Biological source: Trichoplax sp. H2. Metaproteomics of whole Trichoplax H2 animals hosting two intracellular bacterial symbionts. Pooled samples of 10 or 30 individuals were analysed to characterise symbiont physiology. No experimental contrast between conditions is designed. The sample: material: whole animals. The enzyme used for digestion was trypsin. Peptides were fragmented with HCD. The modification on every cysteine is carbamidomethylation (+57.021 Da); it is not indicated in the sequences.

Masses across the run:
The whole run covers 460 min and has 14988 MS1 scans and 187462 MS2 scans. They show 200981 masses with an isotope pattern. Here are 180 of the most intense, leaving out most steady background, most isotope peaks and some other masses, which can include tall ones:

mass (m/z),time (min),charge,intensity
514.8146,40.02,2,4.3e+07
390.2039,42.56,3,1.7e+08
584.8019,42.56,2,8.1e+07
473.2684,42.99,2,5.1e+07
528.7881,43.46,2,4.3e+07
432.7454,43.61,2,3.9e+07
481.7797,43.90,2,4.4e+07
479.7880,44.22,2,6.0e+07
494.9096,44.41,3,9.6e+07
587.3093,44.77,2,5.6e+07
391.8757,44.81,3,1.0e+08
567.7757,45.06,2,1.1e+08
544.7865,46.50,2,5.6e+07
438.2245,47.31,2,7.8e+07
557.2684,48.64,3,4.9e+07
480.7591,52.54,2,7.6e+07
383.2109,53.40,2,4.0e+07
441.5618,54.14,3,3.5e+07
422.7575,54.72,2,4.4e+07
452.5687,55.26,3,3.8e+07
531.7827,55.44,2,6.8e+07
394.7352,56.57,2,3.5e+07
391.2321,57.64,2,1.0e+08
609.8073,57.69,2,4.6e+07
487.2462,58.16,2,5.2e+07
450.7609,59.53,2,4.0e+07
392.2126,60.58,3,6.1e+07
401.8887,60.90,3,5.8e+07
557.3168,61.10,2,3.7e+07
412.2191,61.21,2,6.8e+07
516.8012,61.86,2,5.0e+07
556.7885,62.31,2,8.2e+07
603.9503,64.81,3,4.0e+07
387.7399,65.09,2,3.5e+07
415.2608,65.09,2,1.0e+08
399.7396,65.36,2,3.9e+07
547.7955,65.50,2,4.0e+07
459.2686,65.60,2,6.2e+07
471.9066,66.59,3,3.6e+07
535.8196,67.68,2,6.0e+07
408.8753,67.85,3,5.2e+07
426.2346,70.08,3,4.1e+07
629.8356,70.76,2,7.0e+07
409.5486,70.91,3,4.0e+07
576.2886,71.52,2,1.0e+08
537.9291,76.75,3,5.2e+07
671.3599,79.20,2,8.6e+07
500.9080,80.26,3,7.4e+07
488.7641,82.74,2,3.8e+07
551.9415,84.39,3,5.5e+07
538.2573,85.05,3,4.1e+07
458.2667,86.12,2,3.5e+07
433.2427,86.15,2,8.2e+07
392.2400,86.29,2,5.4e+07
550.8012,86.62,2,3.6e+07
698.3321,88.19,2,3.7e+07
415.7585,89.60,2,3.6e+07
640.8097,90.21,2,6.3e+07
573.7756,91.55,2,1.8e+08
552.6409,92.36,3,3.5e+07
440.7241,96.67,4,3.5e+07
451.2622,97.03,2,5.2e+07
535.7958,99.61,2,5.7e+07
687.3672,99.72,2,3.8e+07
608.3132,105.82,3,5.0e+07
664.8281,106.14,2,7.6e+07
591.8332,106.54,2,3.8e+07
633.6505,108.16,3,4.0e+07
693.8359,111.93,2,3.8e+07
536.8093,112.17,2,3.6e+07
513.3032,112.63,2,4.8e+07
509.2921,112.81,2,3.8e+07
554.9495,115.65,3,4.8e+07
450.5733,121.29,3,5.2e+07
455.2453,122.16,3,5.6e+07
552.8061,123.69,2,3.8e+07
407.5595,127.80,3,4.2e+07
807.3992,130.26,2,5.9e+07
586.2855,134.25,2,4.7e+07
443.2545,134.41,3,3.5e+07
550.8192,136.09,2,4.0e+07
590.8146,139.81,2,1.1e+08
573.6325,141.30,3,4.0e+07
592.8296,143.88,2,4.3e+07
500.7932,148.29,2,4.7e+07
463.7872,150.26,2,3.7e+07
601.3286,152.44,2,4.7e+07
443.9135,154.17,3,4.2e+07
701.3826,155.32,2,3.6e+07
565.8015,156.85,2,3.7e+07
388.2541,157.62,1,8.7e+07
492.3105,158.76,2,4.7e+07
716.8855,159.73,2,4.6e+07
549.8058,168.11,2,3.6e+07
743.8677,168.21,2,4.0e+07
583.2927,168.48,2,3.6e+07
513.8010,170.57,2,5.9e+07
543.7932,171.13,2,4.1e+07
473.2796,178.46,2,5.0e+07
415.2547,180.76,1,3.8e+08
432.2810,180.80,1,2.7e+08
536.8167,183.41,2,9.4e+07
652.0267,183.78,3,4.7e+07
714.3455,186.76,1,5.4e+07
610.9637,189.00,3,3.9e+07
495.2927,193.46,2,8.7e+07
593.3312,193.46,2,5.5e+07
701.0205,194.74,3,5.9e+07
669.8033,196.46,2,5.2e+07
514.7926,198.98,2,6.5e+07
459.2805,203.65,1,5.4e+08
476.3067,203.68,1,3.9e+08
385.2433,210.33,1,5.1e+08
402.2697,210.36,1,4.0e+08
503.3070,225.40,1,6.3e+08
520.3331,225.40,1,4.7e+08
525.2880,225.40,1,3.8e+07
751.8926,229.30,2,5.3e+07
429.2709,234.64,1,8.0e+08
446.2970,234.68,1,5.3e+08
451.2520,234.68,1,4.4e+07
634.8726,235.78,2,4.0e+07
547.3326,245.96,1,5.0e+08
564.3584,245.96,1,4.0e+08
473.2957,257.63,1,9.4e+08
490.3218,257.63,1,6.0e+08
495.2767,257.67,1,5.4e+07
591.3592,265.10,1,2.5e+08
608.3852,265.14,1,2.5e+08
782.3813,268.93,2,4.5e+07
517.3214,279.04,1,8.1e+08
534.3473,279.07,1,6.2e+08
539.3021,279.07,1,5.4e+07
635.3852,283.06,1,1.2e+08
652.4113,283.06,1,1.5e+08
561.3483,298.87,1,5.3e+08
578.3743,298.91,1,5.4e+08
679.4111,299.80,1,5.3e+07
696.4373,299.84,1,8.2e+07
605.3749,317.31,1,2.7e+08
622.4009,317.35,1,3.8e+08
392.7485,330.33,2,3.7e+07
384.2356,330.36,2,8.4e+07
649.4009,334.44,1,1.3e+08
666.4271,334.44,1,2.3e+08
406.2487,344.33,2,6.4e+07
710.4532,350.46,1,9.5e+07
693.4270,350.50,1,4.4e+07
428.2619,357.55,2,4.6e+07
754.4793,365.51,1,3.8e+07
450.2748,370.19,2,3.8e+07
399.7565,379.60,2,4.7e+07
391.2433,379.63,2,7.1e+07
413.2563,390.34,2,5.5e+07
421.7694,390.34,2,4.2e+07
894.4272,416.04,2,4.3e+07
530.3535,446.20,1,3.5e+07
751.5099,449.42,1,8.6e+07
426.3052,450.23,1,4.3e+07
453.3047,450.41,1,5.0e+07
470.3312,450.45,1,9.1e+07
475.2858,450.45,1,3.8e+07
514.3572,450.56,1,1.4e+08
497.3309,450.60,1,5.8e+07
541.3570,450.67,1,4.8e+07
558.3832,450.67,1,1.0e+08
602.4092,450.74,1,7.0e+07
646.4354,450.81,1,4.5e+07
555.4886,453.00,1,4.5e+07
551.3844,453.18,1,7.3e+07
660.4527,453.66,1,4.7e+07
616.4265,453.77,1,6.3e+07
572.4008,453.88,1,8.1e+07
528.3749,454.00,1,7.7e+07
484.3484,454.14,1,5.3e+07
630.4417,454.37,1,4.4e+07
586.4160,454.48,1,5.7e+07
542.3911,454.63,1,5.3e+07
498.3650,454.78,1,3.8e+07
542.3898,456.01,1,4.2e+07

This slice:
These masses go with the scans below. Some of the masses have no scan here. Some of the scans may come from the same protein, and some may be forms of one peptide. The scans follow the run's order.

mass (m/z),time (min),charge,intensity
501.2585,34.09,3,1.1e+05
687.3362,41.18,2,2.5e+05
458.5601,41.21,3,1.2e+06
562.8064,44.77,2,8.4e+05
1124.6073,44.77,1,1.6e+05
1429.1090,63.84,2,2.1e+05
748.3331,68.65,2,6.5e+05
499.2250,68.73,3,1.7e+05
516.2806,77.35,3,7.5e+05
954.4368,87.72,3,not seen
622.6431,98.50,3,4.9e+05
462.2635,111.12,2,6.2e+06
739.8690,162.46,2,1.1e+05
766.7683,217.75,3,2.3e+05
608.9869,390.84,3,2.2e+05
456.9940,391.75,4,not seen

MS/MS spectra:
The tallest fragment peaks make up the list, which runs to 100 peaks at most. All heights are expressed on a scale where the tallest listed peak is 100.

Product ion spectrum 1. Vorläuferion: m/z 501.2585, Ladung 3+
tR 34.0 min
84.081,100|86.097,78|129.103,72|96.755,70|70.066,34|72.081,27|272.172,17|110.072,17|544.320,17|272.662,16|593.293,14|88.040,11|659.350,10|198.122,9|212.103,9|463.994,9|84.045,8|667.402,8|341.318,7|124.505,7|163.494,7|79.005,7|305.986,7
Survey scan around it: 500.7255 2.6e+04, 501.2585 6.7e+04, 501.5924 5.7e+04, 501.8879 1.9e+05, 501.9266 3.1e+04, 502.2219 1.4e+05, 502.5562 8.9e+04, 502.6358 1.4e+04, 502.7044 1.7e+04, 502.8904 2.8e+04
Peak labels: imm. K-NH3 84.081; imm. L/I 86.097; imm. P 70.066; y2 272.172; y5 544.320; y5^2+ 272.662; y11^2+ 593.293; imm. D 88.040; y6 659.350; b2-H2O 198.122
Assignment: KSTPNSIDDSGKPR - probable
From: MAP/microtubule affinity-regulating kinase 3 (TRIADDRAFT_27001, B3S0C9, Trichoplax adhaerens)

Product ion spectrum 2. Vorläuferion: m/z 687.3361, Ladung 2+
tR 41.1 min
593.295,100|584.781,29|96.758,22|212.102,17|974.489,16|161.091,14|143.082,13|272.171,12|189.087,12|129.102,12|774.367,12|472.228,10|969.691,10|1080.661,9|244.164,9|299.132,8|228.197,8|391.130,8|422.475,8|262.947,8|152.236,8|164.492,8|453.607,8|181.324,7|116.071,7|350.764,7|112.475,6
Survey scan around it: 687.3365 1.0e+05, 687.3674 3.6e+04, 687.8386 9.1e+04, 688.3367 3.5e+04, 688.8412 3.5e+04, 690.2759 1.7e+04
Peak labels: y11^2+ 593.295; y11-NH3^2+ 584.781; int. PN 212.102; y9 974.489; a2 161.091; y2 272.171; b2 189.087; y7 774.367; int. PNS 299.132
Assignment: STPNSIDDSGKPR - probable
From: MAP/microtubule affinity-regulating kinase 3 (TRIADDRAFT_27001, B3S0C9, Trichoplax adhaerens)

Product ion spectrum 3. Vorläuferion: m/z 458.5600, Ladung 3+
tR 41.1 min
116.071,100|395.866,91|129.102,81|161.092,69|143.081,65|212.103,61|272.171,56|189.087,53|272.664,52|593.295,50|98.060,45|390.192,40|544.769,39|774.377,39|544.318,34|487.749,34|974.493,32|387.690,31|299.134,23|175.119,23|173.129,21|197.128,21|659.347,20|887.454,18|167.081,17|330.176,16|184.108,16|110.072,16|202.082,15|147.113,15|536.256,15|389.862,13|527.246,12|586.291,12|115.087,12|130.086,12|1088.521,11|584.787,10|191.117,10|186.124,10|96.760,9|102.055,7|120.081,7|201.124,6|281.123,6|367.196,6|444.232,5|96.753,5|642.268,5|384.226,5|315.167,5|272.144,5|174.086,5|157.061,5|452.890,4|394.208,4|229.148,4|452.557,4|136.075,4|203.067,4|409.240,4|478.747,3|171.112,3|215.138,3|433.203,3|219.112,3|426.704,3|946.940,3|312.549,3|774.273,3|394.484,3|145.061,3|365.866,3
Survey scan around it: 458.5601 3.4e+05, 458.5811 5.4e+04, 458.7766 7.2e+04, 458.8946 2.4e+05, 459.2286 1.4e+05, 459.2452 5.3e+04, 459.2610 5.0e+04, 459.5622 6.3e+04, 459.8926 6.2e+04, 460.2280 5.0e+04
Same neutral mass as scan 2, in a different charge state and at about the same time. The peaks in common include that scan's b2, y2, y7, y9 and y11^2+.
Peak labels: y11^3+ 395.866; a2 161.092; int. PN 212.103; y2 272.171; b2 189.087; y5^2+ 272.664; y11^2+ 593.295; y10^2+ 544.769; y7 774.377; y5 544.318; y9^2+ 487.749; y9 974.493; y7^2+ 387.690; int. PNS 299.134; y1 175.119; int. SI-CO 173.129; y6 659.347; y8 887.454; y6^2+ 330.176; int. PN-CO 184.108; int. NS 202.082; y10-NH3^2+ 536.256; int. PNSID 527.246; y11-NH3^2+ 584.787; int. GK 186.124; int. SI 201.124; int. PNS-H2O 281.123; y8^2+ 444.232; int. PNSIDD 642.268; int. NSI 315.167; int. NS-CO 174.086; precursor-H2O^3+ isotope 452.890; y4^2+ 229.148; precursor-H2O^3+ 452.557; int. DS 203.067; y9-H2O^2+ 478.747; int. SG 145.061
Assignment: STPNSIDDSGKPR - secure
From: MAP/microtubule affinity-regulating kinase 3 (TRIADDRAFT_27001, B3S0C9, Trichoplax adhaerens)

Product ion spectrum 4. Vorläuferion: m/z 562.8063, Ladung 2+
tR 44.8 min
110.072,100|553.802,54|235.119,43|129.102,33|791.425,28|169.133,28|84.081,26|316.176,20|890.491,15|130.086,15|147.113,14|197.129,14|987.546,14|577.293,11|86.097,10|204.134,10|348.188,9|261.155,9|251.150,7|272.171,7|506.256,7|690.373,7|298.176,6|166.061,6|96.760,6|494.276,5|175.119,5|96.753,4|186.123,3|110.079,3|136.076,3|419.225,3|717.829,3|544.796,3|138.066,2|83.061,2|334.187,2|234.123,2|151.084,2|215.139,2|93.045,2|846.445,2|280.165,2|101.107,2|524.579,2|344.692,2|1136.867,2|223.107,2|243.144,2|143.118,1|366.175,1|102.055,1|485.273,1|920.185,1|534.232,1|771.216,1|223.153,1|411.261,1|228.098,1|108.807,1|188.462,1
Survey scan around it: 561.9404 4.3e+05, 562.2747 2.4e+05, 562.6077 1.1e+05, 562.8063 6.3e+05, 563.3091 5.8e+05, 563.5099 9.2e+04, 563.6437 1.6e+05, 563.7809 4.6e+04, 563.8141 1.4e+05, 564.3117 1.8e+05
Peak labels: imm. H 110.072; precursor-H2O^2+ 553.802; b2 235.119; y1-H2O 129.102; y9 791.425; int. PV-CO 169.133; imm. K-NH3 84.081; b3-H2O 316.176; y10 890.491; y1-NH3 130.086; y1 147.113; int. PV 197.129; y11 987.546; y7 577.293; imm. L/I 86.097; y2 204.134; y4 348.188; y3 261.155; y6 506.256; y8 690.373; int. PVT 298.176; y11^2+ 494.276; y2-H2O 186.123; y5 419.225; b3 334.187; int. TI 215.139; b9-H2O 846.445; int. PVT-H2O 280.165; imm. K 101.107; b7-H2O^2+ 344.692; y3-H2O 243.144; y11-H2O^2+ 485.273; int. PVTI 411.261
Assignment: HPVTIASASGGK - secure
From: MAP/microtubule affinity-regulating kinase 3 (TRIADDRAFT_27001, B3S0C9, Trichoplax adhaerens)

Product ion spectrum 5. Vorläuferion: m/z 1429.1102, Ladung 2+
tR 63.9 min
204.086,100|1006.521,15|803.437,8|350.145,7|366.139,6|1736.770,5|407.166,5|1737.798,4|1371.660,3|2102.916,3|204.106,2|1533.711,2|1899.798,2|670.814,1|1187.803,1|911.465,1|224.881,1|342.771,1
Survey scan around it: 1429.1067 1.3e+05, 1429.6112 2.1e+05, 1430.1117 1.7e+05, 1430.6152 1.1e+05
Peak labels: -
Assignment: no confident match

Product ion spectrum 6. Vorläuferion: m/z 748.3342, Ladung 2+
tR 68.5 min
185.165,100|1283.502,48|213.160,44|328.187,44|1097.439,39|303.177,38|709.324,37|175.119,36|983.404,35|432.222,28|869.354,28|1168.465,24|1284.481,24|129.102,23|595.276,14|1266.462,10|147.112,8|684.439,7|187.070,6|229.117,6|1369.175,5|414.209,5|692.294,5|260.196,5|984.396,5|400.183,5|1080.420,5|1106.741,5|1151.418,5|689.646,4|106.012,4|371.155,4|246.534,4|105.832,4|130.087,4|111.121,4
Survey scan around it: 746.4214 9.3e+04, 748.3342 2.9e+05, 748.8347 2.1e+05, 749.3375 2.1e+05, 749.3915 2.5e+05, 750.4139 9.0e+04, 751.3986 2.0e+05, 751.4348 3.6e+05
Peak labels: a2 185.165; y10 1283.502; b2 213.160; b3 328.187; y8 1097.439; y2 303.177; y5 709.324; y1 175.119; y7 983.404; y3 432.222; y6 869.354; y9 1168.465; y4 595.276; y10-NH3 1266.462; int. DA 187.070; int. LD 229.117; y3-H2O 414.209; y5-NH3 692.294; y8-NH3 1080.420
Assignment: VLDANNCNYEQR - secure
From: MAP/microtubule affinity-regulating kinase 3 (TRIADDRAFT_27001, B3S0C9, Trichoplax adhaerens)

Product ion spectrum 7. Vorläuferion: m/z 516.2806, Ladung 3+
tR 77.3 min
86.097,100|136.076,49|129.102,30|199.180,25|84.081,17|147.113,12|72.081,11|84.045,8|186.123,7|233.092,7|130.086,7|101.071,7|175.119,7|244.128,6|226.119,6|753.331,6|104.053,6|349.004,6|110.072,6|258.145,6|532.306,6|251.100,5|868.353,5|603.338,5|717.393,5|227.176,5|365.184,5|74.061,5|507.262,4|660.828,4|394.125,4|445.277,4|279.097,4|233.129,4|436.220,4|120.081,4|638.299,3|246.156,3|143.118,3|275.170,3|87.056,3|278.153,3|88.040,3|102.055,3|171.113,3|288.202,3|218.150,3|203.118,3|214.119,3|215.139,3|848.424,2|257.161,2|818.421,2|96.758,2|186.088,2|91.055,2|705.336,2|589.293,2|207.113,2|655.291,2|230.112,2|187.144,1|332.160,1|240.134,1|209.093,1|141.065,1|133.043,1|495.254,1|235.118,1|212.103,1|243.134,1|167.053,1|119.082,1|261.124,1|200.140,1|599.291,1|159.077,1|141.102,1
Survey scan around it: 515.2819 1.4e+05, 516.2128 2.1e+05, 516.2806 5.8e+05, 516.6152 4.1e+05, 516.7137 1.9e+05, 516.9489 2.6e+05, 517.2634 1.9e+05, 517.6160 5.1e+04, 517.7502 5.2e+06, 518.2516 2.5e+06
Peak labels: imm. L/I 86.097; y1-H2O 129.102; a2 199.180; imm. K-NH3 84.081; y1 147.113; imm. Q-NH3 84.045; y1-NH3 130.086; imm. Q 101.071; imm. M 104.053; y2-NH3 258.145; y5 532.306; y6 603.338; y7 717.393; b2 227.176; y1^2+ 74.061; y12^2+ 660.828; y4 445.277; y2 275.170; imm. N 87.056; imm. D 88.040; y8 848.424; y2-H2O 257.161
Assignment: IIDKTQMNASGLQK - secure
From: MAP/microtubule affinity-regulating kinase 3 (TRIADDRAFT_27001, B3S0C9, Trichoplax adhaerens)

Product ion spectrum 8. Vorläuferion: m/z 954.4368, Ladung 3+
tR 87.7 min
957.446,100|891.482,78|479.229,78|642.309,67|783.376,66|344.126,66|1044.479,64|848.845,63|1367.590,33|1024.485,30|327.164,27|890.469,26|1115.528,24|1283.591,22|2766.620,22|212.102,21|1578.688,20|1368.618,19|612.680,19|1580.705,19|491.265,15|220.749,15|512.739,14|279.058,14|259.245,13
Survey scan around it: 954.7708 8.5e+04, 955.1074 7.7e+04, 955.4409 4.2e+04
Peak labels: y10 957.446; y10^2+ 479.229; y14^2+ 642.309; b7 783.376; int. PMD 344.126; y11 1044.479; b13 1367.590; b10 1024.485; int. PAAS 327.164; y12 1115.528; y14 1283.591; int. PN 212.102; b15 1578.688; b10^2+ 512.739
Assignment: RPQQSAN(+0.98)GPSPMDPNPAASPGGNNNSAAR - probable
From: MAP/microtubule affinity-regulating kinase 3 (TRIADDRAFT_27001, B3S0C9, Trichoplax adhaerens)

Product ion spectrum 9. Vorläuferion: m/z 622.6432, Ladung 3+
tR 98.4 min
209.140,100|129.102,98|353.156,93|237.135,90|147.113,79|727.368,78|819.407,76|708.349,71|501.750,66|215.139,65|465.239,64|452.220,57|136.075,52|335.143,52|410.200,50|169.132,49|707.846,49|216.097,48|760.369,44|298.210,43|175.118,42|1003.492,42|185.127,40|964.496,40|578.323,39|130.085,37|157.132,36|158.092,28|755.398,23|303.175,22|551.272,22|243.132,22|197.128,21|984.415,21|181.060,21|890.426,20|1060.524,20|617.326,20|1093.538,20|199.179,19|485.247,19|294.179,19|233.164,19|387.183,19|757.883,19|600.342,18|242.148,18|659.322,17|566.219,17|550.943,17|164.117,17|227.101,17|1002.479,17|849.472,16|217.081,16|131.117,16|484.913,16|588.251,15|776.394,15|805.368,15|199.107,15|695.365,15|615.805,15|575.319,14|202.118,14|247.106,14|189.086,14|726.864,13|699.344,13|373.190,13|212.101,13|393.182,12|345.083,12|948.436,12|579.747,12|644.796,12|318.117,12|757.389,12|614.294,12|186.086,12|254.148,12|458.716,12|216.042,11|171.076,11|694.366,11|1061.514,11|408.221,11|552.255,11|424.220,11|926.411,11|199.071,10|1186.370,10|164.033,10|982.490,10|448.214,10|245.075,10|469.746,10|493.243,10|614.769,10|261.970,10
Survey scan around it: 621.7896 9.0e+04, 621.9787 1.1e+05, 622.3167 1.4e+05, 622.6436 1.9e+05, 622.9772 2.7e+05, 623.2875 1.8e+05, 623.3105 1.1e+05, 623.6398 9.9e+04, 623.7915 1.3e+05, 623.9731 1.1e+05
Peak labels: y1-H2O 129.102; b3 353.156; y1 147.113; y13^2+ isotope 708.349; y4 465.239; b4 452.220; b3-H2O 335.143; y13^2+ 707.846; b2 216.097; y9 964.496; y5 578.323; y1-NH3 130.085; y15^3+ isotope 551.272; y10 1093.538; y2 294.179; b7^2+ 387.183; y12^2+ 659.322; int. PSHED 566.219; y15^3+ 550.943; y8 849.472; b11^2+ 588.251; y11^2+ 615.805; y13-NH3^2+ 699.344; b11-NH3^2+ 579.747; b12^2+ 644.796; y14^2+ 757.389; y3 408.221; b2-NH3 199.071; y4-NH3 448.214
Assignment: SQHVPSHEDGTIIGNFK - secure
From: MAP/microtubule affinity-regulating kinase 3 (TRIADDRAFT_27001, B3S0C9, Trichoplax adhaerens)

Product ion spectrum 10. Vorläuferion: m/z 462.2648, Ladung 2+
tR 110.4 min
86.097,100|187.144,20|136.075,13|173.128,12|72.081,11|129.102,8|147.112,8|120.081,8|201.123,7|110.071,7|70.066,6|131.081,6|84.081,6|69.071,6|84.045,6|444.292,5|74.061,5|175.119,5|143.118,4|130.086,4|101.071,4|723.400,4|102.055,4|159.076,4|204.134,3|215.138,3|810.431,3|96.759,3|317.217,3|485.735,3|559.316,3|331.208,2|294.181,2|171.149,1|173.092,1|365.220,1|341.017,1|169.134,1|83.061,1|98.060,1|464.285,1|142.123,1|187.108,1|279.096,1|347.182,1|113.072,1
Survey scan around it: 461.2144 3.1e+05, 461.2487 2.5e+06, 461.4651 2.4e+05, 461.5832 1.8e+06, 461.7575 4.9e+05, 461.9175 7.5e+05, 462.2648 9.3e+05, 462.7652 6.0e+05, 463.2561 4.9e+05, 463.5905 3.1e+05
Peak labels: imm. L/I 86.097; a2 173.128; y1-H2O 129.102; y1 147.112; imm. F 120.081; b2 201.123; int. GT-CO 131.081; imm. K-NH3 84.081; imm. T 74.061; y1-NH3 130.086; y7 723.400; int. GT 159.076; y8 810.431; b6 559.316; y2 294.181; y3 365.220
Assignment: ISGTSIAFK - uncertain
From: MAP/microtubule affinity-regulating kinase 3 (TRIADDRAFT_27001, B3S0C9, Trichoplax adhaerens), if the peptide is right

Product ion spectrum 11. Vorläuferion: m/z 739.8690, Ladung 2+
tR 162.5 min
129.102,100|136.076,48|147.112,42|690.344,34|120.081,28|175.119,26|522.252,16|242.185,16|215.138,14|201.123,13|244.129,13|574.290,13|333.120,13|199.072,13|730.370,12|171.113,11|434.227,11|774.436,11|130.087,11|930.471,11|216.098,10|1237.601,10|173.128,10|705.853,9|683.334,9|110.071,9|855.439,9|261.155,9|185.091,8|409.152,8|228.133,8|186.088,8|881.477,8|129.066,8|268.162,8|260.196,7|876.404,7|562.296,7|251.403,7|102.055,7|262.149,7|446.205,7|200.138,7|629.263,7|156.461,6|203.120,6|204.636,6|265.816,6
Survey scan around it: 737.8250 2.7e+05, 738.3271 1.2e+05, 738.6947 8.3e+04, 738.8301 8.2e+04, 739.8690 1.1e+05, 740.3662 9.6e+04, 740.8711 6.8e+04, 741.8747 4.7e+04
Peak labels: -
Assignment: no reliable match

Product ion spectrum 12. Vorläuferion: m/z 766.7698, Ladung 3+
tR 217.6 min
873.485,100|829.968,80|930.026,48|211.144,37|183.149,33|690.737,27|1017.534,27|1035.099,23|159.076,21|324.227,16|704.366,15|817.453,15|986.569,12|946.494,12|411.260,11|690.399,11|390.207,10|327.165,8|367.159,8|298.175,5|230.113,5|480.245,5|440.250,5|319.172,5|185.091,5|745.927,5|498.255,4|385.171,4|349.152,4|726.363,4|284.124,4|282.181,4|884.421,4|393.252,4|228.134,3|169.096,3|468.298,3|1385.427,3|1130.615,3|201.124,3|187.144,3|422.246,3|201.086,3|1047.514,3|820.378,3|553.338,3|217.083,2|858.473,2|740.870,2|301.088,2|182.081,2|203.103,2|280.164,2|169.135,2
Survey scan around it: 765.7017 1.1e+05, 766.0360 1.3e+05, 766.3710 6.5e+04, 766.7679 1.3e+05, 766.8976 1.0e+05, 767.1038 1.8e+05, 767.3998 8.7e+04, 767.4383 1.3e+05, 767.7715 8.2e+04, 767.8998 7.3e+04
Peak labels: y18^2+ 873.485; y17^2+ 829.968; y19^2+ 930.026; int. PL 211.144; int. PL-CO 183.149; y21^2+ 1035.099; b2 159.076; int. PLL 324.227; y20^2+ 986.569; int. PLLS 411.260; y21^3+ 690.399; b4 327.165; int. LSP 298.175; b3 230.113; b5 440.250; int. SP 185.091; y15^2+ 745.927; int. APL 282.181; y4-NH3^2+ 228.134; int. AP 169.096; int. LS 201.124; b6 553.338; y5^2+ 280.164
Assignment: SAAPLLSPAGIRPVPAGPSSSIPR - probable
From: MAP/microtubule affinity-regulating kinase 3 (TRIADDRAFT_27001, B3S0C9, Trichoplax adhaerens)

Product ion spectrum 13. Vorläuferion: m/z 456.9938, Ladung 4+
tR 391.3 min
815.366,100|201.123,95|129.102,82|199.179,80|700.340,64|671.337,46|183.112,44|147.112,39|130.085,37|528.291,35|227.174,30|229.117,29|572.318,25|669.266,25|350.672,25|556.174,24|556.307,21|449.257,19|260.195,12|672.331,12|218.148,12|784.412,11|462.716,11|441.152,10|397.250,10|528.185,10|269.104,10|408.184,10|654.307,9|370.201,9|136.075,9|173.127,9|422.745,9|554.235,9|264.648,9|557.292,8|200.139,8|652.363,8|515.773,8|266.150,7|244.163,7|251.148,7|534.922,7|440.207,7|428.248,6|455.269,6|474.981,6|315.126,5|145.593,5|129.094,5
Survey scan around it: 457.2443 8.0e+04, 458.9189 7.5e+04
Peak labels: y7 815.366; a2 201.123; y1-H2O 129.102; int. LL-CO 199.179; y6 700.340; b6 671.337; y1 147.112; y1-NH3 130.085; y4 528.291; int. LL 227.174; b2 229.117; y6^2+ 350.672; b8^2+ 449.257; y2 260.195; b7 784.412; int. GDMH 441.152; y3 397.250; int. MH 269.104; y7^2+ 408.184; b6-NH3 654.307; y4^2+ 264.648; b5 557.292; int. KA 200.139; int. HI 251.148; b4 428.248; int. AEN 315.126
Assignment: DLKAENLLLDGDMHIK - secure
From: MAP/microtubule affinity-regulating kinase 3 (TRIADDRAFT_27001, B3S0C9, Trichoplax adhaerens)

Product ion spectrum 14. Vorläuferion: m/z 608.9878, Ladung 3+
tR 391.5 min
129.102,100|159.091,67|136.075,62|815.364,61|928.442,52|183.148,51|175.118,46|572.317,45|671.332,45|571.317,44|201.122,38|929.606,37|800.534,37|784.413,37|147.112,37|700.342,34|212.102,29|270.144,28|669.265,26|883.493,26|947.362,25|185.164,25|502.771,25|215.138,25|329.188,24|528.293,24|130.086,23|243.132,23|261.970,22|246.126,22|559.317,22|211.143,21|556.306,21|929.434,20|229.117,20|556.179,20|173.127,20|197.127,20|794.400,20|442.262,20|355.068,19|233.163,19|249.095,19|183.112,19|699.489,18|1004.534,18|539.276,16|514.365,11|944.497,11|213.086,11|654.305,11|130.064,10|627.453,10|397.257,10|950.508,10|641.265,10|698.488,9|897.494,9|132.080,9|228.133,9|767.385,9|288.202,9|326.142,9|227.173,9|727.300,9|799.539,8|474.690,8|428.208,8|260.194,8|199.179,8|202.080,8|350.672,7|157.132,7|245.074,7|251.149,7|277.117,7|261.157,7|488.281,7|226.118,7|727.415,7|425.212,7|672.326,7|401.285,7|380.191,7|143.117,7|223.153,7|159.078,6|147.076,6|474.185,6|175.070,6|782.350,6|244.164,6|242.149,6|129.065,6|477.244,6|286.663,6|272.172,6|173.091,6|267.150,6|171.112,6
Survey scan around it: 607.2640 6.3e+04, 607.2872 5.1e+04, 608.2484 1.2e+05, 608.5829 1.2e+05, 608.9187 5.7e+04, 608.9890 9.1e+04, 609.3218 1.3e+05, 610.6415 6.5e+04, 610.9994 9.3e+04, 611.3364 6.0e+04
The same neutral mass as scan 13, at another charge and at about the same time. The peaks in common include scan 13's b7, y1, y2, y3, y4, y6, y6^2+ and y7.
Peak labels: y1-H2O 129.102; y7 815.364; y8 928.442; b6 671.332; a2 201.122; b7 784.413; y1 147.112; y6 700.342; b5-H2O^2+ 270.144; y4 528.293; y1-NH3 130.086; b2 229.117; int. LKAE 442.262; b5-H2O 539.276; b6-NH3 654.305; y3 397.257; b8 897.494; b7-NH3 767.385; int. AENL 428.208; y2 260.194; y6^2+ 350.672
Assignment: DLKAENLLLDGDMHIK - secure
From: MAP/microtubule affinity-regulating kinase 3 (TRIADDRAFT_27001, B3S0C9, Trichoplax adhaerens)

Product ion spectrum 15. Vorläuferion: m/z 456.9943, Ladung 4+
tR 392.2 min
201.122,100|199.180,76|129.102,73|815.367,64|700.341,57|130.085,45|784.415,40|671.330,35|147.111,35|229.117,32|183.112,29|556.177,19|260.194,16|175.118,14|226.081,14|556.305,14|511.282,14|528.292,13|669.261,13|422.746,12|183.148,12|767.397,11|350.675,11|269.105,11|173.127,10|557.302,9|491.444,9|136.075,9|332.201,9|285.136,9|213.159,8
Same precursor as scan 13. The peaks in common include that scan's b6, b7, y1, y2, y4, y6, y6^2+ and y7.
Peak labels: a2 201.122; y1-H2O 129.102; y7 815.367; y6 700.341; y1-NH3 130.085; b7 784.415; b6 671.330; y1 147.111; b2 229.117; y2 260.194; y4 528.292; b7-NH3 767.397; y6^2+ 350.675; int. MH 269.105
Assignment: DLKAENLLLDGDMHIK - secure
From: MAP/microtubule affinity-regulating kinase 3 (TRIADDRAFT_27001, B3S0C9, Trichoplax adhaerens)

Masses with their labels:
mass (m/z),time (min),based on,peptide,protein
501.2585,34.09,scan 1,KSTPNSIDDSGKPR,MAP/microtubule affinity-regulating kinase 3 (B3S0C9)
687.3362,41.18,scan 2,STPNSIDDSGKPR,MAP/microtubule affinity-regulating kinase 3 (B3S0C9)
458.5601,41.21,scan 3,STPNSIDDSGKPR,MAP/microtubule affinity-regulating kinase 3 (B3S0C9)
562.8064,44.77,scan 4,HPVTIASASGGK,MAP/microtubule affinity-regulating kinase 3 (B3S0C9)
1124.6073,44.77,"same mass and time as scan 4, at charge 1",HPVTIASASGGK,MAP/microtubule affinity-regulating kinase 3 (B3S0C9)
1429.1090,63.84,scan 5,not assigned,-
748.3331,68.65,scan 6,VLDANNCNYEQR,MAP/microtubule affinity-regulating kinase 3 (B3S0C9)
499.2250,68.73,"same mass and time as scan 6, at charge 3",VLDANNCNYEQR,MAP/microtubule affinity-regulating kinase 3 (B3S0C9)
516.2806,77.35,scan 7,IIDKTQMNASGLQK,MAP/microtubule affinity-regulating kinase 3 (B3S0C9)
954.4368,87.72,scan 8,RPQQSAN(+0.98)GPSPMDPNPAASPGGNNNSAAR,MAP/microtubule affinity-regulating kinase 3 (B3S0C9)
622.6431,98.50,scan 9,SQHVPSHEDGTIIGNFK,MAP/microtubule affinity-regulating kinase 3 (B3S0C9)
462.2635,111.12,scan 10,ISGTSIAFK (uncertain),"MAP/microtubule affinity-regulating kinase 3 (B3S0C9), if the peptide is right"
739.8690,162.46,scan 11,not assigned,-
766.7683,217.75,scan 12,SAAPLLSPAGIRPVPAGPSSSIPR,MAP/microtubule affinity-regulating kinase 3 (B3S0C9)
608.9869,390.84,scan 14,DLKAENLLLDGDMHIK,MAP/microtubule affinity-regulating kinase 3 (B3S0C9)
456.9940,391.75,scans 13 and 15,DLKAENLLLDGDMHIK,MAP/microtubule affinity-regulating kinase 3 (B3S0C9)

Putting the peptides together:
- Scans 1, 2, 3, 4, 6, 7, 8, 9, 12, 13, 14 and 15: 9 peptides of MAP/microtubule affinity-regulating kinase 3 (TRIADDRAFT_27001, B3S0C9, Trichoplax adhaerens). These scans cover residues 4-20, 49-62, 141-156, 397-420, 482-493, 512-540, 555-568 and 594-605 of its 666 residues. Scan 10 may belong here too.